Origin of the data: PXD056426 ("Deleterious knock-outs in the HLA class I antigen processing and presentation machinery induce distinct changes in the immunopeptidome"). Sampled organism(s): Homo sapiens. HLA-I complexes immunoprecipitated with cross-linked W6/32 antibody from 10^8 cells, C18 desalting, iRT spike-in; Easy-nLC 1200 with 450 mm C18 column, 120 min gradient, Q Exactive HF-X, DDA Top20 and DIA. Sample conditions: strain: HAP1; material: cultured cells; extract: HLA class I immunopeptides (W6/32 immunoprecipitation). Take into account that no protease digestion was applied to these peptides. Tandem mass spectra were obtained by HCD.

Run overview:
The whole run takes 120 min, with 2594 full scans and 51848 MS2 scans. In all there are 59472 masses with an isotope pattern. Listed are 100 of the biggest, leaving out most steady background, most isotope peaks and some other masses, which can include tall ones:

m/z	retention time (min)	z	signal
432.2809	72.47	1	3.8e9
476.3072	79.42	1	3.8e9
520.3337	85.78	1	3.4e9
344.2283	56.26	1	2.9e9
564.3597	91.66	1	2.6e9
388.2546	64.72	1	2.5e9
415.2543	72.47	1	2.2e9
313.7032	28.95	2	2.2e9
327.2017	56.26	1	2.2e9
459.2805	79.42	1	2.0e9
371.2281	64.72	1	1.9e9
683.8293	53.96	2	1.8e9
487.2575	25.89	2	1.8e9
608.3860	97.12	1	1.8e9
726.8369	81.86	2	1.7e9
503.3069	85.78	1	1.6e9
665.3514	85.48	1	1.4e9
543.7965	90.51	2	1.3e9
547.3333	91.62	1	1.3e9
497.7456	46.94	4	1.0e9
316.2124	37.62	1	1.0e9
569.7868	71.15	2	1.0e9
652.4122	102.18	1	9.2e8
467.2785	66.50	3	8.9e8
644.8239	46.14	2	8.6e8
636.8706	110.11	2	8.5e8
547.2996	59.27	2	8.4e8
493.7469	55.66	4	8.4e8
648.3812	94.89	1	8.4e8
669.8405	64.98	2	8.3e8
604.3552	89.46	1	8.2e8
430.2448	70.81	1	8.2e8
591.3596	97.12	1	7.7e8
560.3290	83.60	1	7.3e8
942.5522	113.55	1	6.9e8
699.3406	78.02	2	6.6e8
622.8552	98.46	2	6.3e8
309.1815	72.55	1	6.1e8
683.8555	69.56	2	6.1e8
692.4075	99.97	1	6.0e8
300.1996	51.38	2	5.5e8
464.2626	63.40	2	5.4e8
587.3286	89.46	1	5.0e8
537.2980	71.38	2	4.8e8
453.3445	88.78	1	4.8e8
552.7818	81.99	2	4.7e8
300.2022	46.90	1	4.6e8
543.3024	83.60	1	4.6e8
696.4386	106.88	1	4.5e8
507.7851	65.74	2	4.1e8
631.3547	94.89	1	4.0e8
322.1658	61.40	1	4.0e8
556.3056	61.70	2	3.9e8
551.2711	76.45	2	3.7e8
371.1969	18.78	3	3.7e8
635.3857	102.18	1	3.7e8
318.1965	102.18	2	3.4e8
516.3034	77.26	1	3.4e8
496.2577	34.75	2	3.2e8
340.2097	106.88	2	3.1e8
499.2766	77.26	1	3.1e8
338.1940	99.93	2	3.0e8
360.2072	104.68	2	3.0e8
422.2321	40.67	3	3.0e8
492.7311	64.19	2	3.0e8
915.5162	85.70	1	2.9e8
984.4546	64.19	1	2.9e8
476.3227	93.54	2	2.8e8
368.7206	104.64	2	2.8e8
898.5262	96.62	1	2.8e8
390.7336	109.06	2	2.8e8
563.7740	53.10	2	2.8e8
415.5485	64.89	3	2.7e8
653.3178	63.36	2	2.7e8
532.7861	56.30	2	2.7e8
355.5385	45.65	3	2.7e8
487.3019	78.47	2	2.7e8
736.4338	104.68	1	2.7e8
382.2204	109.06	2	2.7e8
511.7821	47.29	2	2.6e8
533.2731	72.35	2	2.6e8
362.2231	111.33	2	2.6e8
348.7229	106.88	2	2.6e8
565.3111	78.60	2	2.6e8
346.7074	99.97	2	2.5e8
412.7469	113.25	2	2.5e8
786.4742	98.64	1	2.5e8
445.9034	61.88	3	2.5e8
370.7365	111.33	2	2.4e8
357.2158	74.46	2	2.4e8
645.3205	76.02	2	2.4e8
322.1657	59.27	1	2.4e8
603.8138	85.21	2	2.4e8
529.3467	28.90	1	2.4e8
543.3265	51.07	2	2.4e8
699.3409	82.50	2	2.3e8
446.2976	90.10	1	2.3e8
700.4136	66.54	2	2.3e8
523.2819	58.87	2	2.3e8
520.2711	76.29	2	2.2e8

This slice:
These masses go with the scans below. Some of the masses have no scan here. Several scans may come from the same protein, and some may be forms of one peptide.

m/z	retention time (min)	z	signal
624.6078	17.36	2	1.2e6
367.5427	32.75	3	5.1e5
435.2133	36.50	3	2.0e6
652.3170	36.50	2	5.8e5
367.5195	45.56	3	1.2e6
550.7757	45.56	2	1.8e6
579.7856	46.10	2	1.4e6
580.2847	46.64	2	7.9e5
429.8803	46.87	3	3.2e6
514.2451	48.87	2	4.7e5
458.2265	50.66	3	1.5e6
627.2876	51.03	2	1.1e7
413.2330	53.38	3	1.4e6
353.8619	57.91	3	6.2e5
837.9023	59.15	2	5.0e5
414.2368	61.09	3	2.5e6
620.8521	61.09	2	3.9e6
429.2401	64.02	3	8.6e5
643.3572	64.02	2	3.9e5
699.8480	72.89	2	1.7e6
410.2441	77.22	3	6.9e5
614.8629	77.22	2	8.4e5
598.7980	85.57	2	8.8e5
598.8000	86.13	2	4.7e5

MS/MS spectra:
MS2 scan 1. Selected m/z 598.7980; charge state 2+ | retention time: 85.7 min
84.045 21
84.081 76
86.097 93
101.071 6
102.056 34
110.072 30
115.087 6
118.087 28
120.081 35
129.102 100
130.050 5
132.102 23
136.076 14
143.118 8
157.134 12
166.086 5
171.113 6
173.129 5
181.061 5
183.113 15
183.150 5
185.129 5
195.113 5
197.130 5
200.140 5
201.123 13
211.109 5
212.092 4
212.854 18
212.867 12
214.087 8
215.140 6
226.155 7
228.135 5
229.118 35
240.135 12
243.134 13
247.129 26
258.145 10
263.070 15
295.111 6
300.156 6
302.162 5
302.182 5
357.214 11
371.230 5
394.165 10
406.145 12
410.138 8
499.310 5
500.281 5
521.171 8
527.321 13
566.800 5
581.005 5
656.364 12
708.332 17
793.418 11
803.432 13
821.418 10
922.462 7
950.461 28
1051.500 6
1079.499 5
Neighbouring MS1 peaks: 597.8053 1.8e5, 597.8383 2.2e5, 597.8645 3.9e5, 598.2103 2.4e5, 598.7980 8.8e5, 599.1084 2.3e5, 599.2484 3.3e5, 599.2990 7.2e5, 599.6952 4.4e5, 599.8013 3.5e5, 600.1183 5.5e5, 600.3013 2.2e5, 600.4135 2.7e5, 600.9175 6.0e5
Suggested sequence: KEVGIEFM(ox)DL (0.99)
Protein: Pre-mRNA-processing-splicing factor 8 (PRPF8, Q6P2Q9)
Peaks accounted for:
84.045 21 imm E-H2O
84.081 76 imm K-NH3
86.097 93 imm L/I
101.071 6 ?
102.056 34 imm E
110.072 30 ?
115.087 6 ?
118.087 28 ?
120.081 35 imm F
129.102 100 ?
130.050 5 ?
132.102 23 y1
136.076 14 ?
143.118 8 ?
157.134 12 ?
166.086 5 ?
171.113 6 ?
173.129 5 ?
181.061 5 ?
183.113 15 ?
183.150 5 ?
185.129 5 ?
195.113 5 ?
197.130 5 ?
200.140 5 ?
201.123 13 ?
211.109 5 ?
212.092 4 ?
212.854 18 ?
212.867 12 ?
214.087 8 ?
215.140 6 ?
226.155 7 ?
228.135 5 ?
229.118 35 y2-H2O
240.135 12 b2-H2O
243.134 13 ?
247.129 26 y2
258.145 10 b2
263.070 15 ?
295.111 6 ?
300.156 6 GIE internal
302.162 5 ?
302.182 5 ?
357.214 11 b3
371.230 5 ?
394.165 10 y3
406.145 12 ?
410.138 8 FM(ox)D internal
499.310 5 ?
500.281 5 ?
521.171 8 ?
527.321 13 b5
566.800 5 prec-CH4SO^2
581.005 5 ?
656.364 12 b6
708.332 17 ?
793.418 11 ?
803.432 13 b7
821.418 10 ?
922.462 7 ?
950.461 28 b8
1051.500 6 ?
1079.499 5 ?

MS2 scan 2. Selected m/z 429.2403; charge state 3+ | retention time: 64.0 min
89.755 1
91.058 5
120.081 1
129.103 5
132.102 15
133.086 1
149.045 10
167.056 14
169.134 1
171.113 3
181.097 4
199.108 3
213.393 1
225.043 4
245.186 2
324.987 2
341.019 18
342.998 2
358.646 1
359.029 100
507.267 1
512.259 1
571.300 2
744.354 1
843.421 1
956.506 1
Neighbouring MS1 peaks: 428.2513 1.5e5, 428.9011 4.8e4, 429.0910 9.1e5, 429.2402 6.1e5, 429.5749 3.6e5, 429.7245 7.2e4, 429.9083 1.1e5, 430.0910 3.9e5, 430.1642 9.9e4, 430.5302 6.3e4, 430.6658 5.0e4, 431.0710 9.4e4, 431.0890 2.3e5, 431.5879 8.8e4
Suggested sequence: KEDNEKVPTLL (0.90)
Protein: Fasciculation and elongation protein zeta-1 (FEZ1, Q99689)
Peaks accounted for:
89.755 1 ?
91.058 5 ?
120.081 1 ?
129.103 5 ?
132.102 15 y1
133.086 1 ?
149.045 10 ?
167.056 14 ?
169.134 1 ?
171.113 3 ?
181.097 4 ?
199.108 3 ?
213.393 1 ?
225.043 4 ?
245.186 2 y2
324.987 2 ?
341.019 18 ?
342.998 2 ?
358.646 1 ?
359.029 100 ?
507.267 1 ?
512.259 1 b9-H2O^2
571.300 2 ?
744.354 1 b6
843.421 1 b7
956.506 1 ?

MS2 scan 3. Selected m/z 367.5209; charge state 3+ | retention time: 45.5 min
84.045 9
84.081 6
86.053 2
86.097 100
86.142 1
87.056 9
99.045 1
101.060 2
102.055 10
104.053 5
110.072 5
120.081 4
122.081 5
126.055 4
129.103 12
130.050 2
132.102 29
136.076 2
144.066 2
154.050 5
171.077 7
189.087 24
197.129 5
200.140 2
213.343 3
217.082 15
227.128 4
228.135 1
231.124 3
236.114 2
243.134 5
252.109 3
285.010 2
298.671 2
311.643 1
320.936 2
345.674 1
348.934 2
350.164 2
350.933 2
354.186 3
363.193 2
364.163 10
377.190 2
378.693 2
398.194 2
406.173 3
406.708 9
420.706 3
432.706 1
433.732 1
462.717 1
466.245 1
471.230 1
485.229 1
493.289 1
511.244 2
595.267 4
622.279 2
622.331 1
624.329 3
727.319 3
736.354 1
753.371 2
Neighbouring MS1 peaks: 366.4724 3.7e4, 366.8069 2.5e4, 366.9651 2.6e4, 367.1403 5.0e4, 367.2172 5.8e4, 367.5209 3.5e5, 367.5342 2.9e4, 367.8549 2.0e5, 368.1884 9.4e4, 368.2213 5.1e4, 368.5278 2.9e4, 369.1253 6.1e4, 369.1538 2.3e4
Suggested sequence: SEMKHNLEL (0.95)
Protein: MYND-type zinc finger-containing chromatin reader ZMYND8 (ZMYND8, Q9ULU4)
Peaks accounted for:
84.045 9 imm E-H2O
84.081 6 imm K-NH3
86.053 2 ?
86.097 100 imm L/I
86.142 1 ?
87.056 9 imm N
99.045 1 ?
101.060 2 ?
102.055 10 imm E
104.053 5 imm M
110.072 5 imm H
120.081 4 ?
122.081 5 ?
126.055 4 ?
129.103 12 ?
130.050 2 ?
132.102 29 y1
136.076 2 ?
144.066 2 ?
154.050 5 ?
171.077 7 ?
189.087 24 a2
197.129 5 ?
200.140 2 NL-CO internal
213.343 3 ?
217.082 15 b2
227.128 4 ?
228.135 1 NL internal
231.124 3 ?
236.114 2 ?
243.134 5 y2-H2O
252.109 3 HN internal
285.010 2 ?
298.671 2 ?
311.643 1 ?
320.936 2 ?
345.674 1 ?
348.934 2 ?
350.164 2 ?
350.933 2 ?
354.186 3 ?
363.193 2 ?
364.163 10 b6^2
377.190 2 ?
378.693 2 ?
398.194 2 ?
406.173 3 ?
406.708 9 ?
420.706 3 b7^2
432.706 1 ?
433.732 1 y7-H2O^2
462.717 1 ?
466.245 1 ?
471.230 1 ?
485.229 1 b8^2
493.289 1 KHNL internal
511.244 2 MKHN internal
595.267 4 b5-H2O
622.279 2 ?
622.331 1 ?
624.329 3 ?
727.319 3 b6
736.354 1 ?
753.371 2 ?

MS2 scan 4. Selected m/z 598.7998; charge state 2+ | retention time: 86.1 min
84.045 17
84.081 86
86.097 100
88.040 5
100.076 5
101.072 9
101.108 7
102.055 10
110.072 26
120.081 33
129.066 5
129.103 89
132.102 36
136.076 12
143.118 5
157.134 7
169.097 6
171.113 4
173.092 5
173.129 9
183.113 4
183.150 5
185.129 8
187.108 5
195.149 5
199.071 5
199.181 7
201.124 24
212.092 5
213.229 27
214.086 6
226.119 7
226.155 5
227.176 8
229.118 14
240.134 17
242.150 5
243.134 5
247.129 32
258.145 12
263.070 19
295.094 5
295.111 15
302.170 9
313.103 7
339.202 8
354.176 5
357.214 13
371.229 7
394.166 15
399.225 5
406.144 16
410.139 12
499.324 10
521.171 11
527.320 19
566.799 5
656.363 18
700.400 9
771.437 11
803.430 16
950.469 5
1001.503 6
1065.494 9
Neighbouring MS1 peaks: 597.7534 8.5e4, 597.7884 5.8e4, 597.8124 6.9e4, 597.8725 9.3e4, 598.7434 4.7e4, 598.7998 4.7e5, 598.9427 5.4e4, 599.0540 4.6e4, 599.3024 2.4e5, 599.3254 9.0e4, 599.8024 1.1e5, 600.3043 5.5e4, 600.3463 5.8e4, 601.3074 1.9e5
Same precursor as scan 1 and at about the same time. Recurring here: scan 1's b3, b5, b6, b7, b8, y1, y2 and y3.
Suggested sequence: KEVGIEFM(ox)DL (0.99)
Protein: Pre-mRNA-processing-splicing factor 8 (PRPF8, Q6P2Q9)
Peaks accounted for:
84.045 17 imm E-H2O
84.081 86 imm K-NH3
86.097 100 imm L/I
88.040 5 imm D
100.076 5 ?
101.072 9 ?
101.108 7 a1
102.055 10 imm E
110.072 26 ?
120.081 33 imm F
129.066 5 ?
129.103 89 ?
132.102 36 y1
136.076 12 ?
143.118 5 ?
157.134 7 ?
169.097 6 ?
171.113 4 ?
173.092 5 ?
173.129 9 ?
183.113 4 ?
183.150 5 ?
185.129 8 ?
187.108 5 ?
195.149 5 ?
199.071 5 ?
199.181 7 ?
201.124 24 ?
212.092 5 ?
213.229 27 ?
214.086 6 ?
226.119 7 ?
226.155 5 ?
227.176 8 ?
229.118 14 y2-H2O
240.134 17 b2-H2O
242.150 5 ?
243.134 5 ?
247.129 32 y2
258.145 12 b2
263.070 19 ?
295.094 5 ?
295.111 15 ?
302.170 9 ?
313.103 7 ?
339.202 8 b3-H2O
354.176 5 ?
357.214 13 b3
371.229 7 ?
394.166 15 y3
399.225 5 EVGI internal
406.144 16 ?
410.139 12 FM(ox)D internal
499.324 10 a5
521.171 11 ?
527.320 19 b5
566.799 5 prec-CH4SO^2
656.363 18 b6
700.400 9 ?
771.437 11 ?
803.430 16 b7
950.469 5 b8
1001.503 6 b9-CH4SO
1065.494 9 b9

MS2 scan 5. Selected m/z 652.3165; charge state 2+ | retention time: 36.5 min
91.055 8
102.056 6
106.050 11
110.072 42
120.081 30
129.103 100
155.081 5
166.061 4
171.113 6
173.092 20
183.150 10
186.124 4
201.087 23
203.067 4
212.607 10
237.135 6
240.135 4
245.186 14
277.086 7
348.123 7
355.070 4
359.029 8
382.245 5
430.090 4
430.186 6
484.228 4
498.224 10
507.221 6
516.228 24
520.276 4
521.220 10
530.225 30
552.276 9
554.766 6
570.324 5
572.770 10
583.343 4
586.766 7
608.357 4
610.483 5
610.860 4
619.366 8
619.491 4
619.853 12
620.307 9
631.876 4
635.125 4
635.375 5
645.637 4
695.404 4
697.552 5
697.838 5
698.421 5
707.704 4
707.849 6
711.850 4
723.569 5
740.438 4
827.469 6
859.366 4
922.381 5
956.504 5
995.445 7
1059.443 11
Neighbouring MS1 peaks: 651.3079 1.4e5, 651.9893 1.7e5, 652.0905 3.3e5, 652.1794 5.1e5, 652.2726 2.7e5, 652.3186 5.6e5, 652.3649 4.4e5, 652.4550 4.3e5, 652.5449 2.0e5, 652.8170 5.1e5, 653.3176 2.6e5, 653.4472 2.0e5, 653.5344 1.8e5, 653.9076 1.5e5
Suggested sequence: AEM(ox)EEKTSHIL (0.99)
Protein: Golgin subfamily B member 1 (GOLGB1, Q14789)
Peaks accounted for:
91.055 8 ?
102.056 6 imm E
106.050 11 ?
110.072 42 imm H
120.081 30 ?
129.103 100 ?
155.081 5 ?
166.061 4 ?
171.113 6 ?
173.092 20 a2
183.150 10 ?
186.124 4 ?
201.087 23 b2
203.067 4 ?
212.607 10 ?
237.135 6 ?
240.135 4 ?
245.186 14 y2
277.086 7 ?
348.123 7 b3
355.070 4 ?
359.029 8 ?
382.245 5 y3
430.090 4 ?
430.186 6 ?
484.228 4 ?
498.224 10 ?
507.221 6 ?
516.228 24 ?
520.276 4 y9-CH4SO^2
521.220 10 b9-H2O^2
530.225 30 b9^2
552.276 9 y9^2
554.766 6 ?
570.324 5 y5
572.770 10 ?
583.343 4 ?
586.766 7 b10^2
608.357 4 ?
610.483 5 ?
610.860 4 ?
619.366 8 ?
619.491 4 ?
619.853 12 ?
620.307 9 ?
631.876 4 ?
635.125 4 ?
635.375 5 ?
645.637 4 ?
695.404 4 ?
697.552 5 ?
697.838 5 ?
698.421 5 y6
707.704 4 ?
707.849 6 ?
711.850 4 ?
723.569 5 ?
740.438 4 ?
827.469 6 y7
859.366 4 ?
922.381 5 b8
956.504 5 y8
995.445 7 b9-CH4SO
1059.443 11 b9

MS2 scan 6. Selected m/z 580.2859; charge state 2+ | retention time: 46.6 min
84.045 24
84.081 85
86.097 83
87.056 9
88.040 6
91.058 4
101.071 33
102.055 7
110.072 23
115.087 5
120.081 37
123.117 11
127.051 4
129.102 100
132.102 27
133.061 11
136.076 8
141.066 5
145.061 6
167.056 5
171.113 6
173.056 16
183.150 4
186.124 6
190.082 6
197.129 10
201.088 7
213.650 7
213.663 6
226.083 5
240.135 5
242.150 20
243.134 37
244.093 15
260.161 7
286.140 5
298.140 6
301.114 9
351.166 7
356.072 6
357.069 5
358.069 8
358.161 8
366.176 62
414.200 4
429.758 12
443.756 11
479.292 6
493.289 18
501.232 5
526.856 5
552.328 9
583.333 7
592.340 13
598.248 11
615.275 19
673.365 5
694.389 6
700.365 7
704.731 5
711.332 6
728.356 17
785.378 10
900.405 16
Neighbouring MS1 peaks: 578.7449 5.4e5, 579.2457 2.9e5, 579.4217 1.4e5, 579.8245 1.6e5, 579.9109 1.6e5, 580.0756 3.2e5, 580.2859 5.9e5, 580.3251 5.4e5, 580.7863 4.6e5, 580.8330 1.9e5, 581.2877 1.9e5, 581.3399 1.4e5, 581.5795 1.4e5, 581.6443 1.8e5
Suggested sequence: KENENIGDQL (0.99)
Protein: Golgin subfamily B member 1 (GOLGB1, Q14789)
Peaks accounted for:
84.045 24 imm E-H2O
84.081 85 imm K-NH3
86.097 83 imm L/I
87.056 9 imm N
88.040 6 imm D
91.058 4 ?
101.071 33 imm Q
102.055 7 imm E
110.072 23 ?
115.087 5 ?
120.081 37 ?
123.117 11 ?
127.051 4 ?
129.102 100 ?
132.102 27 y1
133.061 11 ?
136.076 8 ?
141.066 5 ?
145.061 6 ?
167.056 5 ?
171.113 6 ?
173.056 16 ?
183.150 4 ?
186.124 6 ?
190.082 6 ?
197.129 10 ?
201.088 7 ?
213.650 7 ?
213.663 6 ?
226.083 5 ?
240.135 5 b2-H2O
242.150 20 y2-H2O
243.134 37 y2-NH3
244.093 15 ?
260.161 7 y2
286.140 5 IGD internal
298.140 6 ?
301.114 9 GDQ internal
351.166 7 ?
356.072 6 ?
357.069 5 ?
358.069 8 ?
358.161 8 y3-NH3
366.176 62 ?
414.200 4 y4-H2O
429.758 12 ?
443.756 11 ?
479.292 6 ?
493.289 18 ?
501.232 5 b4
526.856 5 ?
552.328 9 ?
583.333 7 ?
592.340 13 ?
598.248 11 b5-NH3
615.275 19 b5
673.365 5 ?
694.389 6 ?
700.365 7 a6
704.731 5 ?
711.332 6 b6-NH3
728.356 17 b6
785.378 10 b7
900.405 16 b8

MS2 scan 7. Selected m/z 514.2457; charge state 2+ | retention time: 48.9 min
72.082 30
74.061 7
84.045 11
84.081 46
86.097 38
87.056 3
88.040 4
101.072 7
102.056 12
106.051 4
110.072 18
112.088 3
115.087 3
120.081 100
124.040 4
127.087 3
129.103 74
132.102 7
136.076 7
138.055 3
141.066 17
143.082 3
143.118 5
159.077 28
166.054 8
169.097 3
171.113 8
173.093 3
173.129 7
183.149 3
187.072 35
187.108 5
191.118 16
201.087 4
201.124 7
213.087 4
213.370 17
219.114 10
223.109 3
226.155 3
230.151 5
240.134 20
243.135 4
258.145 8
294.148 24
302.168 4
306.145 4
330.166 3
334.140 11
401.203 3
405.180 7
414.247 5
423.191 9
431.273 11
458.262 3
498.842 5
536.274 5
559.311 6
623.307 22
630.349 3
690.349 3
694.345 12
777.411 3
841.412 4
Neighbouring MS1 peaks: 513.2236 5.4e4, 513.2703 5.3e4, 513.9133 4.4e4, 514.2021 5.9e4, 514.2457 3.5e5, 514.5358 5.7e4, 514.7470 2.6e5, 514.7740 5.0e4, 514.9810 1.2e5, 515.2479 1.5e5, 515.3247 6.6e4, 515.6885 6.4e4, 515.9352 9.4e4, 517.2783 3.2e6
Suggested sequence: GEFASIEKM(ox) (0.99)
Protein: Ras-responsive element-binding protein 1 (RREB1, Q92766)
Peaks accounted for:
72.082 30 ?
74.061 7 ?
84.045 11 imm E-H2O
84.081 46 imm K-NH3
86.097 38 imm L/I
87.056 3 ?
88.040 4 ?
101.072 7 ?
102.056 12 imm E
106.051 4 ?
110.072 18 ?
112.088 3 ?
115.087 3 ?
120.081 100 imm F
124.040 4 ?
127.087 3 ?
129.103 74 ?
132.102 7 ?
136.076 7 ?
138.055 3 ?
141.066 17 ?
143.082 3 ?
143.118 5 ?
159.077 28 a2
166.054 8 y1
169.097 3 ?
171.113 8 ?
173.093 3 ?
173.129 7 SI-CO internal
183.149 3 ?
187.072 35 b2
187.108 5 ?
191.118 16 FA-CO internal
201.087 4 ?
201.124 7 SI internal
213.087 4 ?
213.370 17 ?
219.114 10 FA internal
223.109 3 ?
226.155 3 ?
230.151 5 y2-CH4SO
240.134 20 EK-H2O internal
243.135 4 IE internal
258.145 8 EK internal
294.148 24 y2
302.168 4 ?
306.145 4 a3
330.166 3 SIE internal
334.140 11 b3
401.203 3 ASIE internal
405.180 7 b4
414.247 5 ?
423.191 9 y3
431.273 11 ?
458.262 3 SIEK internal
498.842 5 ?
536.274 5 y4
559.311 6 y5-CH4SO
623.307 22 y5
630.349 3 y6-CH4SO
690.349 3 ?
694.345 12 y6
777.411 3 y7-CH4SO
841.412 4 y7

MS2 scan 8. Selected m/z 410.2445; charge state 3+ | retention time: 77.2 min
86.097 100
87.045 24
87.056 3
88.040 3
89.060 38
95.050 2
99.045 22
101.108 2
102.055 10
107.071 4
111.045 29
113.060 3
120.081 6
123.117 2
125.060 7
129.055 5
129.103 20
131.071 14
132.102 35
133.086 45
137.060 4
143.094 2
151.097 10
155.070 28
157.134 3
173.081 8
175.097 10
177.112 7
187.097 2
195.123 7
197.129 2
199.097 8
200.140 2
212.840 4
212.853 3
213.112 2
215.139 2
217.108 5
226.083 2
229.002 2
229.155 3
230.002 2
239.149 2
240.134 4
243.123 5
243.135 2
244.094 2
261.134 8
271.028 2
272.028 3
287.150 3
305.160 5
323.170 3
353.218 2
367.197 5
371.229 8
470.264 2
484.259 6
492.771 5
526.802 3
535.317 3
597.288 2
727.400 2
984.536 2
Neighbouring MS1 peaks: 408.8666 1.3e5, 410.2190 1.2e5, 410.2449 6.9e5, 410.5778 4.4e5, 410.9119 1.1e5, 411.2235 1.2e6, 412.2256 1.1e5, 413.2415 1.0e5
Suggested sequence: KEIKELENLL (0.90)
Protein: Golgin subfamily B member 1 (GOLGB1, Q14789)
Peaks accounted for:
86.097 100 imm L/I
87.045 24 ?
87.056 3 imm N
88.040 3 ?
89.060 38 ?
95.050 2 ?
99.045 22 ?
101.108 2 a1
102.055 10 imm E
107.071 4 ?
111.045 29 ?
113.060 3 ?
120.081 6 ?
123.117 2 ?
125.060 7 ?
129.055 5 ?
129.103 20 ?
131.071 14 ?
132.102 35 y1
133.086 45 ?
137.060 4 ?
143.094 2 ?
151.097 10 ?
155.070 28 ?
157.134 3 ?
173.081 8 ?
175.097 10 ?
177.112 7 b3-H2O^2
187.097 2 ?
195.123 7 ?
197.129 2 ?
199.097 8 ?
200.140 2 ?
212.840 4 ?
212.853 3 ?
213.112 2 ?
215.139 2 ?
217.108 5 ?
226.083 2 ?
229.002 2 ?
229.155 3 ?
230.002 2 ?
239.149 2 ?
240.134 4 b2-H2O
243.123 5 ?
243.135 2 ?
244.094 2 ?
261.134 8 ?
271.028 2 ?
272.028 3 ?
287.150 3 ?
305.160 5 ?
323.170 3 ?
353.218 2 b3-H2O
367.197 5 ?
371.229 8 b3
470.264 2 y4-H2O
484.259 6 b8-NH3^2
492.771 5 b8^2
526.802 3 ?
535.317 3 ?
597.288 2 ?
727.400 2 ?
984.536 2 b8

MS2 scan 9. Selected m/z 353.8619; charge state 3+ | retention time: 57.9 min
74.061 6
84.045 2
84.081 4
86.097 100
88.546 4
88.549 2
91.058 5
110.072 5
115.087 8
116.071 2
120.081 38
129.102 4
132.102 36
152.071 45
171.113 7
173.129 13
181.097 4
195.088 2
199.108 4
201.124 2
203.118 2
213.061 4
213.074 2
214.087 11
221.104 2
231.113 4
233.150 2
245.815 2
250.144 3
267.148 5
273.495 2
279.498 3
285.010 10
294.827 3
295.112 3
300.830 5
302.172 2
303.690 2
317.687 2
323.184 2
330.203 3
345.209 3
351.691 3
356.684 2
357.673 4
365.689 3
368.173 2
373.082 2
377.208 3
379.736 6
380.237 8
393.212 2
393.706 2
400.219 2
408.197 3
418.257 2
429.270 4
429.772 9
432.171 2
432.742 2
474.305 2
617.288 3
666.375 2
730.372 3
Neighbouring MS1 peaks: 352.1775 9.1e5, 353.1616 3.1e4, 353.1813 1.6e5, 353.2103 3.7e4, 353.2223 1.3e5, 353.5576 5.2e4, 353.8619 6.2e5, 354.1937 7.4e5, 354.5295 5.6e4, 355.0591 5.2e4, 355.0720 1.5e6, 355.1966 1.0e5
Suggested sequence: FM(ox)HGKIPTL (0.99)
Protein: Pre-mRNA-processing-splicing factor 8 (PRPF8, Q6P2Q9)
Peaks accounted for:
74.061 6 imm T
84.045 2 ?
84.081 4 imm K-NH3
86.097 100 imm L/I
88.546 4 ?
88.549 2 ?
91.058 5 ?
110.072 5 imm H
115.087 8 ?
116.071 2 ?
120.081 38 imm F
129.102 4 ?
132.102 36 y1
152.071 45 ?
171.113 7 PT-CO internal
173.129 13 ?
181.097 4 PT-H2O internal
195.088 2 HG internal
199.108 4 PT internal
201.124 2 ?
203.118 2 ?
213.061 4 ?
213.074 2 ?
214.087 11 ?
221.104 2 ?
231.113 4 b2-CH4SO
233.150 2 y2
245.815 2 ?
250.144 3 ?
267.148 5 ?
273.495 2 ?
279.498 3 ?
285.010 10 ?
294.827 3 ?
295.112 3 b2
300.830 5 ?
302.172 2 ?
303.690 2 ?
317.687 2 ?
323.184 2 HGK internal
330.203 3 y3
345.209 3 ?
351.691 3 ?
356.684 2 b6-H2O^2
357.673 4 ?
365.689 3 b6^2
368.173 2 b3-CH4SO
373.082 2 ?
377.208 3 ?
379.736 6 ?
380.237 8 ?
393.212 2 ?
393.706 2 ?
400.219 2 ?
408.197 3 ?
418.257 2 ?
429.270 4 ?
429.772 9 ?
432.171 2 b3
432.742 2 ?
474.305 2 ?
617.288 3 b5
666.375 2 b6-CH4SO
730.372 3 b6

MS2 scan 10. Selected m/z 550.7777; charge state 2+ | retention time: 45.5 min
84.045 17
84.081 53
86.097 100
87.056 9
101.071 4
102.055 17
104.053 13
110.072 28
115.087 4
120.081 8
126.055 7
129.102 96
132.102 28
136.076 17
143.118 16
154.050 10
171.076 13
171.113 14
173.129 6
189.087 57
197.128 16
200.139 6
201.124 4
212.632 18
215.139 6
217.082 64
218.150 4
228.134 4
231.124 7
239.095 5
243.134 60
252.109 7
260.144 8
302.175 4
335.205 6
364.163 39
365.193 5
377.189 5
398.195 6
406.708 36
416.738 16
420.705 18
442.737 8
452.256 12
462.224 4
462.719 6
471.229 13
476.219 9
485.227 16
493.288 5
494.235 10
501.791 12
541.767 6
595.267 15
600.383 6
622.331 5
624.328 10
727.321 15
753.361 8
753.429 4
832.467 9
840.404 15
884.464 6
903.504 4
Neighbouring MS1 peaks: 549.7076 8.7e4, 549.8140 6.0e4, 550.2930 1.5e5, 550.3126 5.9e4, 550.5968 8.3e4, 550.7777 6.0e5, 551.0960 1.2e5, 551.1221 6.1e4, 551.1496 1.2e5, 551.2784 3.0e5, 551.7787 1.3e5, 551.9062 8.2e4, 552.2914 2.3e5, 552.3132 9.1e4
The same neutral mass as scan 3, in a different charge state and at about the same time. Shared peaks include scan 3's b2, b6, b6^2, b7^2, b8^2 and y1.
Suggested sequence: SEMKHNLEL (0.99)
Protein: MYND-type zinc finger-containing chromatin reader ZMYND8 (ZMYND8, Q9ULU4)
Peaks accounted for:
84.045 17 imm E-H2O
84.081 53 imm K-NH3
86.097 100 imm L/I
87.056 9 imm N
101.071 4 ?
102.055 17 imm E
104.053 13 imm M
110.072 28 imm H
115.087 4 ?
120.081 8 ?
126.055 7 ?
129.102 96 ?
132.102 28 y1
136.076 17 ?
143.118 16 ?
154.050 10 ?
171.076 13 ?
171.113 14 ?
173.129 6 ?
189.087 57 a2
197.128 16 ?
200.139 6 NL-CO internal
201.124 4 ?
212.632 18 ?
215.139 6 ?
217.082 64 b2
218.150 4 ?
228.134 4 NL internal
231.124 7 ?
239.095 5 ?
243.134 60 y2-H2O
252.109 7 HN internal
260.144 8 MK internal
302.175 4 ?
335.205 6 ?
364.163 39 b6^2
365.193 5 HNL internal
377.189 5 ?
398.195 6 ?
406.708 36 ?
416.738 16 ?
420.705 18 b7^2
442.737 8 y7^2
452.256 12 ?
462.224 4 ?
462.719 6 ?
471.229 13 ?
476.219 9 b4
485.227 16 b8^2
493.288 5 KHNL internal
494.235 10 HNLE internal
501.791 12 ?
541.767 6 prec-H2O^2
595.267 15 b5-H2O
600.383 6 ?
622.331 5 ?
624.328 10 ?
727.321 15 b6
753.361 8 ?
753.429 4 y6
832.467 9 ?
840.404 15 b7
884.464 6 y7
903.504 4 ?

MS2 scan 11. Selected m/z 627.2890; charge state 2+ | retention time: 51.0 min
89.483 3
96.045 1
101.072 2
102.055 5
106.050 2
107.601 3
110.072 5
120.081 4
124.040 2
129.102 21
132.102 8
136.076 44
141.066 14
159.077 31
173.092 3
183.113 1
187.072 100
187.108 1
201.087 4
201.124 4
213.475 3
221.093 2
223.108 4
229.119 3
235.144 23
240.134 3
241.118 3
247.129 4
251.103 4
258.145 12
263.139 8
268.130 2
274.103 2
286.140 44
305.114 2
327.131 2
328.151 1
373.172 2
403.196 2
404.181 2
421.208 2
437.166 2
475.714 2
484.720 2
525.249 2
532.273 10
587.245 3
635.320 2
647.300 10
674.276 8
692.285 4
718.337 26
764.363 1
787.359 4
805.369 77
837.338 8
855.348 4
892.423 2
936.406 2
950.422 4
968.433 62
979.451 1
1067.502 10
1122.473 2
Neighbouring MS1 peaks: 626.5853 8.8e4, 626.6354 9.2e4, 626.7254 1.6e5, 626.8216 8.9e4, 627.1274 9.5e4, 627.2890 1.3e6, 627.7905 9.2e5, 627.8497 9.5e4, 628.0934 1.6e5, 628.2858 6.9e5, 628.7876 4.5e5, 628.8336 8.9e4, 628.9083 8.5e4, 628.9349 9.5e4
Suggested sequence: GEVYSADREDL (0.99)
Protein: Pre-mRNA-processing-splicing factor 8 (PRPF8, Q6P2Q9)
Peaks accounted for:
89.483 3 ?
96.045 1 ?
101.072 2 ?
102.055 5 imm E
106.050 2 ?
107.601 3 ?
110.072 5 ?
120.081 4 ?
124.040 2 ?
129.102 21 ?
132.102 8 y1
136.076 44 imm Y
141.066 14 ?
159.077 31 a2
173.092 3 ?
183.113 1 ?
187.072 100 b2
187.108 1 ?
201.087 4 ?
201.124 4 ?
213.475 3 ?
221.093 2 ?
223.108 4 YS-CO internal
229.119 3 y2-H2O
235.144 23 VY-CO internal
240.134 3 ?
241.118 3 ?
247.129 4 y2
251.103 4 YS internal
258.145 12 a3
263.139 8 VY internal
268.130 2 b3-H2O
274.103 2 SAD internal
286.140 44 b3
305.114 2 ?
327.131 2 ?
328.151 1 ?
373.172 2 ?
403.196 2 ?
404.181 2 ?
421.208 2 VYSA internal
437.166 2 YSAD internal
475.714 2 y8-H2O^2
484.720 2 y8^2
525.249 2 y9-H2O^2
532.273 10 y4
587.245 3 ?
635.320 2 ?
647.300 10 y5
674.276 8 ?
692.285 4 ?
718.337 26 y6
764.363 1 ?
787.359 4 y7-H2O
805.369 77 y7
837.338 8 ?
855.348 4 ?
892.423 2 ?
936.406 2 ?
950.422 4 y8-H2O
968.433 62 y8
979.451 1 ?
1067.502 10 y9
1122.473 2 b10

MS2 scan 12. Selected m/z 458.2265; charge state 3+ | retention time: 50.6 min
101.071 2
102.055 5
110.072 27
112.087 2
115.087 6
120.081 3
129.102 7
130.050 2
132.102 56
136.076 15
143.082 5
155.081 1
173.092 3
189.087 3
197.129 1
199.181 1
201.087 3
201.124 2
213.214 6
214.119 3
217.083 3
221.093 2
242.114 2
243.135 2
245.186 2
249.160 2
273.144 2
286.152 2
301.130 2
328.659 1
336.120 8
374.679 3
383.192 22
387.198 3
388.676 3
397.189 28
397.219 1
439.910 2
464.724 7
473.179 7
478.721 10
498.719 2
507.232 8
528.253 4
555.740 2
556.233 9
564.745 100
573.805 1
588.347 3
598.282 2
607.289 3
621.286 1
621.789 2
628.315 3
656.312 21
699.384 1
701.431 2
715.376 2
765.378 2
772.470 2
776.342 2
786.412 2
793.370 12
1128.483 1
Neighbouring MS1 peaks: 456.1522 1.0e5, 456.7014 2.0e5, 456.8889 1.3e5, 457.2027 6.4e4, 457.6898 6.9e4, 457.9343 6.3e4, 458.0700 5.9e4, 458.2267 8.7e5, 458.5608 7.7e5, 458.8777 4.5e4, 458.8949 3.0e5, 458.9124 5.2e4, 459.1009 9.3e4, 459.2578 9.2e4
Suggested sequence: RENQQHYGDLL (0.99)
Protein: Golgin subfamily B member 1 (GOLGB1, Q14789)
Peaks accounted for:
101.071 2 imm Q
102.055 5 imm E
110.072 27 imm H
112.087 2 imm R-NH3
115.087 6 ?
120.081 3 ?
129.102 7 ?
130.050 2 ?
132.102 56 y1
136.076 15 imm Y
143.082 5 ?
155.081 1 ?
173.092 3 ?
189.087 3 ?
197.129 1 ?
199.181 1 ?
201.087 3 ?
201.124 2 ?
213.214 6 ?
214.119 3 ?
217.083 3 ?
221.093 2 YG internal
242.114 2 ?
243.135 2 ?
245.186 2 y2
249.160 2 ?
273.144 2 ?
286.152 2 b2
301.130 2 HY internal
328.659 1 b5^2
336.120 8 YGD internal
374.679 3 ?
383.192 22 ?
387.198 3 ?
388.676 3 b6-NH3^2
397.189 28 b6^2
397.219 1 ?
439.910 2 ?
464.724 7 ?
473.179 7 HYGD internal
478.721 10 b7^2
498.719 2 b8-NH3^2
507.232 8 b8^2
528.253 4 b4
555.740 2 b9-H2O^2
556.233 9 b9-NH3^2
564.745 100 b9^2
573.805 1 ?
588.347 3 ?
598.282 2 ?
607.289 3 ?
621.286 1 b10^2
621.789 2 b10^2+i
628.315 3 a5
656.312 21 b5
699.384 1 ?
701.431 2 ?
715.376 2 ?
765.378 2 a6
772.470 2 ?
776.342 2 b6-NH3
786.412 2 ?
793.370 12 b6
1128.483 1 b9

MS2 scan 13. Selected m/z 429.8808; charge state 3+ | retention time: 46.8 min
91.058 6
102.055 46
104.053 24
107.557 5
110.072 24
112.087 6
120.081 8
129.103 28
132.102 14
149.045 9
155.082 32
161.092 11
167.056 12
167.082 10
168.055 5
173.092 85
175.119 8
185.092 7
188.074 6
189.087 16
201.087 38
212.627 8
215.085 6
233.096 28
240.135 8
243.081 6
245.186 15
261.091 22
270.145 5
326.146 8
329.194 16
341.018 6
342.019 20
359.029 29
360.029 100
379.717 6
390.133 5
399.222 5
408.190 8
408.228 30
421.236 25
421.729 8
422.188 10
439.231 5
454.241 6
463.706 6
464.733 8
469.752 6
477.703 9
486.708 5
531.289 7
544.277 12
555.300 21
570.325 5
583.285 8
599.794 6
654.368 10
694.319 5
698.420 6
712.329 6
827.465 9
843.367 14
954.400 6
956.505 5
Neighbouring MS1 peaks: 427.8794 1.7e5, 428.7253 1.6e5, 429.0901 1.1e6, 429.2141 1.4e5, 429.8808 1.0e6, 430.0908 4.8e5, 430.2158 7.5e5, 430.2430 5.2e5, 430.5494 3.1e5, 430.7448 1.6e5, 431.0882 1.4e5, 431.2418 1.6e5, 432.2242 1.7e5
Compared with scan 5, the neutral mass is about 16.00 Da lighter. The peaks in common include that scan's b2, y2, y5, y6, y7 and y8. Moved by the same mass, divided by the ion's charge: that scan's y9^2 to 544.28.
Suggested sequence: AEMEEKTSHIL (0.99)
Protein: Golgin subfamily B member 1 (GOLGB1, Q14789)
Peaks accounted for:
91.058 6 ?
102.055 46 imm E
104.053 24 imm M
107.557 5 ?
110.072 24 imm H
112.087 6 ?
120.081 8 ?
129.103 28 ?
132.102 14 y1
149.045 9 ?
155.082 32 ?
161.092 11 ?
167.056 12 ?
167.082 10 ?
168.055 5 ?
173.092 85 a2
175.119 8 ?
185.092 7 ?
188.074 6 ?
189.087 16 ?
201.087 38 b2
212.627 8 ?
215.085 6 ?
233.096 28 ?
240.135 8 ?
243.081 6 ?
245.186 15 y2
261.091 22 ?
270.145 5 ?
326.146 8 TSH internal
329.194 16 ?
341.018 6 ?
342.019 20 ?
359.029 29 ?
360.029 100 ?
379.717 6 ?
390.133 5 EME internal
399.222 5 ?
408.190 8 ?
408.228 30 ?
421.236 25 ?
421.729 8 ?
422.188 10 ?
439.231 5 TSHI internal
454.241 6 KTSH internal
463.706 6 ?
464.733 8 ?
469.752 6 y8-H2O^2
477.703 9 ?
486.708 5 ?
531.289 7 ?
544.277 12 y9^2
555.300 21 ?
570.325 5 y5
583.285 8 ?
599.794 6 y10-H2O^2
654.368 10 ?
694.319 5 ?
698.420 6 y6
712.329 6 ?
827.465 9 y7
843.367 14 ?
954.400 6 ?
956.505 5 y8

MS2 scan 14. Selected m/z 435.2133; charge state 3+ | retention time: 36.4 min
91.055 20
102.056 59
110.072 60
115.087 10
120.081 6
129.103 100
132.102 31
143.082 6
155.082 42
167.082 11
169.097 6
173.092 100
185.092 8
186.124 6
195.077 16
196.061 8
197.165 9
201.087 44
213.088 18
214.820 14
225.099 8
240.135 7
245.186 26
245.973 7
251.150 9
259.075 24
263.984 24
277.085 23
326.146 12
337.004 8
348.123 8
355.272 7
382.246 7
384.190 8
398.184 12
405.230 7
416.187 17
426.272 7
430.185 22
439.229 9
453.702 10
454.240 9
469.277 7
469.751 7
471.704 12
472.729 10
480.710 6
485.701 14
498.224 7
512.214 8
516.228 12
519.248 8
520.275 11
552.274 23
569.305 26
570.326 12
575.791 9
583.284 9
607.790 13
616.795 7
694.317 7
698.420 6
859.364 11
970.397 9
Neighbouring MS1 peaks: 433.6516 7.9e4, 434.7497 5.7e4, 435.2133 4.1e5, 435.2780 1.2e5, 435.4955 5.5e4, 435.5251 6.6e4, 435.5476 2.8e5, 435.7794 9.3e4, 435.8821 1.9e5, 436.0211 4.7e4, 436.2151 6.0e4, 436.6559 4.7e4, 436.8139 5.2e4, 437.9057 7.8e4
The same neutral mass as scan 5, at another charge and at about the same time. Recurring here: scan 5's b2, b3, y2, y3, y5, y6 and y9^2.
Suggested sequence: AEM(ox)EEKTSHIL (0.99)
Protein: Golgin subfamily B member 1 (GOLGB1, Q14789)
Peaks accounted for:
91.055 20 ?
102.056 59 imm E
110.072 60 imm H
115.087 10 ?
120.081 6 ?
129.103 100 ?
132.102 31 y1
143.082 6 ?
155.082 42 ?
167.082 11 ?
169.097 6 ?
173.092 100 a2
185.092 8 ?
186.124 6 ?
195.077 16 ?
196.061 8 ?
197.165 9 ?
201.087 44 b2
213.088 18 ?
214.820 14 ?
225.099 8 ?
240.135 7 ?
245.186 26 y2
245.973 7 ?
251.150 9 ?
259.075 24 ?
263.984 24 ?
277.085 23 ?
326.146 12 TSH internal
337.004 8 ?
348.123 8 b3
355.272 7 ?
382.246 7 y3
384.190 8 ?
398.184 12 ?
405.230 7 y7-H2O^2
416.187 17 ?
426.272 7 ?
430.185 22 ?
439.229 9 TSHI internal
453.702 10 ?
454.240 9 KTSH internal
469.277 7 y4
469.751 7 y8-H2O^2
471.704 12 ?
472.729 10 ?
480.710 6 ?
485.701 14 ?
498.224 7 ?
512.214 8 ?
516.228 12 ?
519.248 8 ?
520.275 11 y9-CH4SO^2
552.274 23 y9^2
569.305 26 ?
570.326 12 y5
575.791 9 ?
583.284 9 ?
607.790 13 y10-H2O^2
616.795 7 y10^2
694.317 7 ?
698.420 6 y6
859.364 11 ?
970.397 9 ?

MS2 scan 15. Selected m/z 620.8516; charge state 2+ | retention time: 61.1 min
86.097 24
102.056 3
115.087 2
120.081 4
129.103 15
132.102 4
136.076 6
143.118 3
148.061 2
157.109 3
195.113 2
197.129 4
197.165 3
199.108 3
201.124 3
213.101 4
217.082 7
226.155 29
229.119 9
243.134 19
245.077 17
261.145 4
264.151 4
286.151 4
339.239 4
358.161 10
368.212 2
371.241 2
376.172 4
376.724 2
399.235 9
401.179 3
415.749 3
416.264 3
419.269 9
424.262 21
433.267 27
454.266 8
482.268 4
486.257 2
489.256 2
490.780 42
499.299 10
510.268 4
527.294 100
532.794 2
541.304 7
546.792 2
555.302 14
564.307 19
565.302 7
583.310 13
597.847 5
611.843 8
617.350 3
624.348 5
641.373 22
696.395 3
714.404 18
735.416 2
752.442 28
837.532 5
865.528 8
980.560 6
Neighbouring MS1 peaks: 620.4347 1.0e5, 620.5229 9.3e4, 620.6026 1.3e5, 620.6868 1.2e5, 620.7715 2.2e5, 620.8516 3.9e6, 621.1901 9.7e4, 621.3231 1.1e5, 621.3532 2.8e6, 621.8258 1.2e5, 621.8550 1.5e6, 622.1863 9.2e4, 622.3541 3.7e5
Suggested sequence: RELQPKLDEL (0.99)
Protein: Golgin subfamily B member 1 (GOLGB1, Q14789)
Peaks accounted for:
86.097 24 imm L/I
102.056 3 imm E
115.087 2 ?
120.081 4 ?
129.103 15 ?
132.102 4 y1
136.076 6 ?
143.118 3 ?
148.061 2 ?
157.109 3 ?
195.113 2 ?
197.129 4 ?
197.165 3 ?
199.108 3 ?
201.124 3 LD-CO internal
213.101 4 ?
217.082 7 DE-CO internal
226.155 29 PK internal
229.119 9 LD internal
243.134 19 y2-H2O
245.077 17 DE internal
261.145 4 y2
264.151 4 ?
286.151 4 b2
339.239 4 PKL internal
358.161 10 y3-H2O
368.212 2 b6-NH3^2
371.241 2 a3
376.172 4 y3
376.724 2 b6^2
399.235 9 b3
401.179 3 ?
415.749 3 ?
416.264 3 ?
419.269 9 ?
424.262 21 b7-H2O^2
433.267 27 b7^2
454.266 8 PKLD internal
482.268 4 b8-NH3^2
486.257 2 KLDE internal
489.256 2 y4
490.780 42 b8^2
499.299 10 a4
510.268 4 b4-NH3
527.294 100 b4
532.794 2 ?
541.304 7 ?
546.792 2 b9-NH3^2
555.302 14 b9^2
564.307 19 ?
565.302 7 ?
583.310 13 PKLDE internal
597.847 5 ?
611.843 8 prec-H2O^2
617.350 3 y5
624.348 5 b5
641.373 22 ?
696.395 3 y6-H2O
714.404 18 y6
735.416 2 b6-NH3
752.442 28 b6
837.532 5 a7
865.528 8 b7
980.560 6 b8

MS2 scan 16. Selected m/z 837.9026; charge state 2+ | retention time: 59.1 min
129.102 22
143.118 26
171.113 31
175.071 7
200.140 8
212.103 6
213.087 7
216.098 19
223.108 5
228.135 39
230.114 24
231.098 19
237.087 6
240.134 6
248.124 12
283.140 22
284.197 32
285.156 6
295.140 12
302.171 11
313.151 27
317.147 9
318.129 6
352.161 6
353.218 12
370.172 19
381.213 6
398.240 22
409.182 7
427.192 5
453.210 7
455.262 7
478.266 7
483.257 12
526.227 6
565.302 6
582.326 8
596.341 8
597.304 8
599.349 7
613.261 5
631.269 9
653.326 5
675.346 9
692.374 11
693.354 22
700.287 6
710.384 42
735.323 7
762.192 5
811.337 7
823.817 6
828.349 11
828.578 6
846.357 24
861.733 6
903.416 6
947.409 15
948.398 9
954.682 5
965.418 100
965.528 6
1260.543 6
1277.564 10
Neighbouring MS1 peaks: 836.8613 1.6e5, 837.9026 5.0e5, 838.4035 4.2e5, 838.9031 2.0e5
Suggested sequence: GILNPSQPGQSSSSSQT (0.90)
Protein: Corneodesmosin (CDSN, Q15517), a common contaminant
Peaks accounted for:
129.102 22 ?
143.118 26 a2
171.113 31 b2
175.071 7 SS internal
200.140 8 LN-CO internal
212.103 6 NP internal
213.087 7 ?
216.098 19 SQ internal
223.108 5 ?
228.135 39 LN internal
230.114 24 y2-H2O
231.098 19 y2-NH3
237.087 6 ?
240.134 6 ?
248.124 12 y2
283.140 22 QPG internal
284.197 32 b3
285.156 6 ?
295.140 12 PSQ-H2O internal
302.171 11 ?
313.151 27 PSQ internal
317.147 9 y3-H2O
318.129 6 y3-NH3
352.161 6 ?
353.218 12 ?
370.172 19 SQPG internal
381.213 6 b4-NH3
398.240 22 b4
409.182 7 ?
427.192 5 NPSQ internal
453.210 7 ?
455.262 7 ?
478.266 7 b5-NH3
483.257 12 ?
526.227 6 ?
565.302 6 b6-NH3
582.326 8 b6
596.341 8 ?
597.304 8 ?
599.349 7 ?
613.261 5 ?
631.269 9 ?
653.326 5 ?
675.346 9 ?
692.374 11 b7-H2O
693.354 22 b7-NH3
700.287 6 ?
710.384 42 b7
735.323 7 ?
762.192 5 ?
811.337 7 y8
823.817 6 ?
828.349 11 ?
828.578 6 ?
846.357 24 ?
861.733 6 ?
903.416 6 ?
947.409 15 y10-H2O
948.398 9 y10-NH3
954.682 5 ?
965.418 100 y10
965.528 6 ?
1260.543 6 y13-NH3
1277.564 10 y13

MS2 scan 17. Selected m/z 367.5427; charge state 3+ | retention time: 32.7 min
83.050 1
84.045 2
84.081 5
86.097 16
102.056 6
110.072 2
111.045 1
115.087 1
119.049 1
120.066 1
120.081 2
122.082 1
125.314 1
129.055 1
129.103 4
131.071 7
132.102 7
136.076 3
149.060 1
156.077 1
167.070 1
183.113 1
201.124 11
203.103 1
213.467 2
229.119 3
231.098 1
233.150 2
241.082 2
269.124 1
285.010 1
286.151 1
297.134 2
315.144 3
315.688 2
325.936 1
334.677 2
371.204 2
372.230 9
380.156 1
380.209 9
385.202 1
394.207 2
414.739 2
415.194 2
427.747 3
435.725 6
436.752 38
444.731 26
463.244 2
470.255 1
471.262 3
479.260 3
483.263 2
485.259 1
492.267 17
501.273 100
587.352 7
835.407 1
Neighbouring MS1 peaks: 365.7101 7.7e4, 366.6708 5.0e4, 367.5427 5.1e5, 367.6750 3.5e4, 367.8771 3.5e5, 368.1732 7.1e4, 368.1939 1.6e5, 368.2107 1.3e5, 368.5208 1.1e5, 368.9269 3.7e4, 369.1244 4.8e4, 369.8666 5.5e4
Suggested sequence: VEERPRTTL (0.99)
Protein: Helicase-like transcription factor (HLTF, Q14527)
Peaks accounted for:
83.050 1 ?
84.045 2 imm E-H2O
84.081 5 ?
86.097 16 imm L/I
102.056 6 imm E
110.072 2 ?
111.045 1 ?
115.087 1 ?
119.049 1 ?
120.066 1 ?
120.081 2 ?
122.082 1 ?
125.314 1 ?
129.055 1 ?
129.103 4 ?
131.071 7 ?
132.102 7 y1
136.076 3 ?
149.060 1 ?
156.077 1 ?
167.070 1 ?
183.113 1 ?
201.124 11 a2
203.103 1 TT internal
213.467 2 ?
229.119 3 b2
231.098 1 ?
233.150 2 y2
241.082 2 ?
269.124 1 ?
285.010 1 ?
286.151 1 ER internal
297.134 2 ?
315.144 3 ?
315.688 2 ?
325.936 1 ?
334.677 2 ?
371.204 2 ?
372.230 9 y6^2
380.156 1 ?
380.209 9 ?
385.202 1 ?
394.207 2 ?
414.739 2 ?
415.194 2 EER internal
427.747 3 y7-H2O^2
435.725 6 ?
436.752 38 y7^2
444.731 26 ?
463.244 2 ?
470.255 1 ?
471.262 3 ?
479.260 3 ?
483.263 2 ?
485.259 1 b8^2
492.267 17 y8-H2O^2
501.273 100 y8^2
587.352 7 y5
835.407 1 ?

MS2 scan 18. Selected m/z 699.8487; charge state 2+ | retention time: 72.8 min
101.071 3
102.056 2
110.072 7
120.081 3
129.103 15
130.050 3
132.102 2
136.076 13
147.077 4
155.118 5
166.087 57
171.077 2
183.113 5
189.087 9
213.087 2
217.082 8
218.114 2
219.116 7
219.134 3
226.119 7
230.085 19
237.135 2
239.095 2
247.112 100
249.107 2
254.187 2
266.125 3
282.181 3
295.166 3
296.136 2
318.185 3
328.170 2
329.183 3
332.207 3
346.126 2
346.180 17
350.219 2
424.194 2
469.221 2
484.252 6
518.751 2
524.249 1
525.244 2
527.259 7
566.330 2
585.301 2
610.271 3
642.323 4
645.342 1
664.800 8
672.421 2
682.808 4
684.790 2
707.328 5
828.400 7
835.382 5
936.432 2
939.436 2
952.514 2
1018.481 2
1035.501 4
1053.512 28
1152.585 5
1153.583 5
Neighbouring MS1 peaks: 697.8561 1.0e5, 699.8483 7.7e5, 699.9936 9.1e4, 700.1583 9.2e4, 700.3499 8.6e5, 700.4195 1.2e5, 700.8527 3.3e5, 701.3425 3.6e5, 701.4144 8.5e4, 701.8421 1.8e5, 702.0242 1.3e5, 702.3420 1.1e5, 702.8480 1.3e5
Suggested sequence: VM(ox)VPQWGTHQTV (0.99)
Protein: Pre-mRNA-processing-splicing factor 8 (PRPF8, Q6P2Q9)
Peaks accounted for:
101.071 3 imm Q
102.056 2 ?
110.072 7 imm H
120.081 3 ?
129.103 15 ?
130.050 3 ?
132.102 2 ?
136.076 13 ?
147.077 4 ?
155.118 5 ?
166.087 57 ?
171.077 2 ?
183.113 5 b2-CH4SO
189.087 9 ?
213.087 2 ?
217.082 8 ?
218.114 2 ?
219.116 7 a2
219.134 3 y2
226.119 7 PQ internal
230.085 19 ?
237.135 2 ?
239.095 2 ?
247.112 100 b2
249.107 2 ?
254.187 2 ?
266.125 3 HQ internal
282.181 3 b3-CH4SO
295.166 3 ?
296.136 2 GTH internal
318.185 3 a3
328.170 2 b3-H2O
329.183 3 y3-H2O
332.207 3 ?
346.126 2 ?
346.180 17 b3
350.219 2 ?
424.194 2 GTHQ internal
469.221 2 PQWG internal
484.252 6 y4
518.751 2 y9-NH3^2
524.249 1 ?
525.244 2 ?
527.259 7 y9^2
566.330 2 ?
585.301 2 y5
610.271 3 ?
642.323 4 y6
645.342 1 ?
664.800 8 ?
672.421 2 ?
682.808 4 ?
684.790 2 ?
707.328 5 PQWGTH internal
828.400 7 y7
835.382 5 ?
936.432 2 ?
939.436 2 y8-NH3
952.514 2 ?
1018.481 2 ?
1035.501 4 y9-H2O
1053.512 28 y9
1152.585 5 y10
1153.583 5 y10+i

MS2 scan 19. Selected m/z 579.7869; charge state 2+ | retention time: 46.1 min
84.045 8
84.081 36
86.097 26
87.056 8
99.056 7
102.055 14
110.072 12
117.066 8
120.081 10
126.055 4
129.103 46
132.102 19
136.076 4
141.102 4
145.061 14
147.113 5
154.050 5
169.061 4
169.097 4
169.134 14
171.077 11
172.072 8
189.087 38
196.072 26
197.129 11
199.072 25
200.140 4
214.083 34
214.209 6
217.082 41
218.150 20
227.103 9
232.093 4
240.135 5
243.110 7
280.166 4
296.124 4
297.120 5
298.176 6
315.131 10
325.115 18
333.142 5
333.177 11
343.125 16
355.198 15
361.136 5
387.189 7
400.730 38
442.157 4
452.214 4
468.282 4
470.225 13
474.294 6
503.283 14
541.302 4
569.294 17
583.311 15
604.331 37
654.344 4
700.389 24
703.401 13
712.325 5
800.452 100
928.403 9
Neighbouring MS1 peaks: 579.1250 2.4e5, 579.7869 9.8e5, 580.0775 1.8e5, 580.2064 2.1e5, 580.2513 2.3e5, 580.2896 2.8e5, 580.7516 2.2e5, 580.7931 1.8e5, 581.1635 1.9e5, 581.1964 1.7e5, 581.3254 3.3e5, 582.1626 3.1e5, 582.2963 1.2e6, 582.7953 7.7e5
Suggested sequence: SENGAPEKDVL (0.99)
Protein: Hyaluronan and proteoglycan link protein 3 (HAPLN3, Q96S86)
Peaks accounted for:
84.045 8 imm E-H2O
84.081 36 imm K-NH3
86.097 26 imm L/I
87.056 8 imm N
99.056 7 ?
102.055 14 imm E
110.072 12 ?
117.066 8 ?
120.081 10 ?
126.055 4 ?
129.103 46 ?
132.102 19 y1
136.076 4 ?
141.102 4 ?
145.061 14 ?
147.113 5 ?
154.050 5 ?
169.061 4 ?
169.097 4 ?
169.134 14 ?
171.077 11 ?
172.072 8 ?
189.087 38 a2
196.072 26 ?
197.129 11 ?
199.072 25 b2-H2O
200.140 4 ?
214.083 34 ?
214.209 6 ?
217.082 41 b2
218.150 20 ?
227.103 9 ?
232.093 4 ?
240.135 5 ?
243.110 7 NGA internal
280.166 4 ?
296.124 4 ?
297.120 5 ?
298.176 6 ?
315.131 10 ?
325.115 18 ?
333.142 5 ?
333.177 11 ?
343.125 16 ?
355.198 15 PEK internal
361.136 5 ?
387.189 7 ?
400.730 38 ?
442.157 4 b5-NH3
452.214 4 ?
468.282 4 ?
470.225 13 PEKD internal
474.294 6 y4
503.283 14 ?
541.302 4 ?
569.294 17 PEKDV internal
583.311 15 ?
604.331 37 ?
654.344 4 ?
700.389 24 y6
703.401 13 ?
712.325 5 ?
800.452 100 ?
928.403 9 b9

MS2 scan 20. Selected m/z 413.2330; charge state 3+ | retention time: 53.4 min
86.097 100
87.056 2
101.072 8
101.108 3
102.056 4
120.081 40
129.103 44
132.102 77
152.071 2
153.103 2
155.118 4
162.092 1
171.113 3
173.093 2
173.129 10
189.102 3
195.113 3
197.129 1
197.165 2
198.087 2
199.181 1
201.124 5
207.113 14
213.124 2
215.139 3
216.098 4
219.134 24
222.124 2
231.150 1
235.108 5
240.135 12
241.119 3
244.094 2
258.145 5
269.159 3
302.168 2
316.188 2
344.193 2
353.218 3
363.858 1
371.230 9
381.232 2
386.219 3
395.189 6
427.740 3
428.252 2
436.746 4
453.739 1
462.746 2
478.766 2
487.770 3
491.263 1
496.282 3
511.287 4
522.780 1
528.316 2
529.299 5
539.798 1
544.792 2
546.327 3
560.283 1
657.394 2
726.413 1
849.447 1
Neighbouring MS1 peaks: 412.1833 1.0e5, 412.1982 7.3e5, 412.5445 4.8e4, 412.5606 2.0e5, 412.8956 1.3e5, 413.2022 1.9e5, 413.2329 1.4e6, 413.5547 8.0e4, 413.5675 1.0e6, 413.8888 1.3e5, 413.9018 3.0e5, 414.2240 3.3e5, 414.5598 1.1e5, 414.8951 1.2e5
Suggested sequence: KEIGTKQSFSL (0.99)
Protein: Protein mono-ADP-ribosyltransferase PARP4 (PARP4, Q9UKK3)
Peaks accounted for:
86.097 100 imm L/I
87.056 2 ?
101.072 8 imm Q
101.108 3 a1
102.056 4 imm E
120.081 40 imm F
129.103 44 ?
132.102 77 y1
152.071 2 ?
153.103 2 ?
155.118 4 ?
162.092 1 ?
171.113 3 IG internal
173.093 2 ?
173.129 10 ?
189.102 3 ?
195.113 3 ?
197.129 1 ?
197.165 2 ?
198.087 2 QS-H2O internal
199.181 1 ?
201.124 5 y2-H2O
207.113 14 SF-CO internal
213.124 2 ?
215.139 3 ?
216.098 4 QS internal
219.134 24 y2
222.124 2 ?
231.150 1 ?
235.108 5 SF internal
240.135 12 b2-H2O
241.119 3 b2-NH3
244.094 2 ?
258.145 5 b2
269.159 3 ?
302.168 2 ?
316.188 2 ?
344.193 2 KQS internal
353.218 3 b3-H2O
363.858 1 ?
371.230 9 b3
381.232 2 ?
386.219 3 ?
395.189 6 ?
427.740 3 b8-H2O^2
428.252 2 b4
436.746 4 b8^2
453.739 1 ?
462.746 2 ?
478.766 2 ?
487.770 3 ?
491.263 1 KQSF internal
496.282 3 ?
511.287 4 b5-H2O
522.780 1 ?
528.316 2 ?
529.299 5 b5
539.798 1 ?
544.792 2 b10-H2O^2
546.327 3 ?
560.283 1 ?
657.394 2 b6
726.413 1 ?
849.447 1 y8-H2O

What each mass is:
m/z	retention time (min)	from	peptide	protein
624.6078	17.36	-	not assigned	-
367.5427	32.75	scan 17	VEERPRTTL	HLTF
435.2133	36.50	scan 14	AEM(ox)EEKTSHIL	GOLGB1
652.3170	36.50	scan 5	AEM(ox)EEKTSHIL	GOLGB1
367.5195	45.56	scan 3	SEMKHNLEL	ZMYND8
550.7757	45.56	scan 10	SEMKHNLEL	ZMYND8
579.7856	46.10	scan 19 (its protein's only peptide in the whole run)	SENGAPEKDVL	HAPLN3 (rests on one peptide)
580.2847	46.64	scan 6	KENENIGDQL	GOLGB1
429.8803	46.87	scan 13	AEMEEKTSHIL	GOLGB1
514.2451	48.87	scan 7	GEFASIEKM(ox)	RREB1
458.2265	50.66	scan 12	RENQQHYGDLL	GOLGB1
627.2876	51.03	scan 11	GEVYSADREDL	PRPF8
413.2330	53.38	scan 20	KEIGTKQSFSL	PARP4
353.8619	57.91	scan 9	FM(ox)HGKIPTL	PRPF8
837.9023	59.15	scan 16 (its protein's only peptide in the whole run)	GILNPSQPGQSSSSSQT	CDSN, a contaminant (rests on one peptide)
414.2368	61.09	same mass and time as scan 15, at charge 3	RELQPKLDEL	GOLGB1
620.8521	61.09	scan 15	RELQPKLDEL	GOLGB1
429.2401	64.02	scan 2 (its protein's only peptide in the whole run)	KEDNEKVPTLL	FEZ1 (rests on one peptide)
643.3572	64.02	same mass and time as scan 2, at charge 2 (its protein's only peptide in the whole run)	KEDNEKVPTLL	FEZ1 (rests on one peptide)
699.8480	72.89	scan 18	VM(ox)VPQWGTHQTV	PRPF8
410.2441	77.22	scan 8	KEIKELENLL	GOLGB1
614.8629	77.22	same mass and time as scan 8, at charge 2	KEIKELENLL	GOLGB1
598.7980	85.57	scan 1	KEVGIEFM(ox)DL	PRPF8
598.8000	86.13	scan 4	KEVGIEFM(ox)DL	PRPF8

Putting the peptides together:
- Scans 1, 4, 9, 11 and 18: 4 peptides of Pre-mRNA-processing-splicing factor 8 (PRPF8, Q6P2Q9). These scans cover residues 892-901, 1561-1569, 2146-2157 and 2323-2333 of its 2335 residues.
- Scans 5, 6, 8, 12, 13, 14 and 15: 5 peptides of Golgin subfamily B member 1 (GOLGB1, Q14789). These scans cover residues 372-382, 1224-1233, 1388-1397, 2408-2417 and 3077-3087 of its 3259 residues.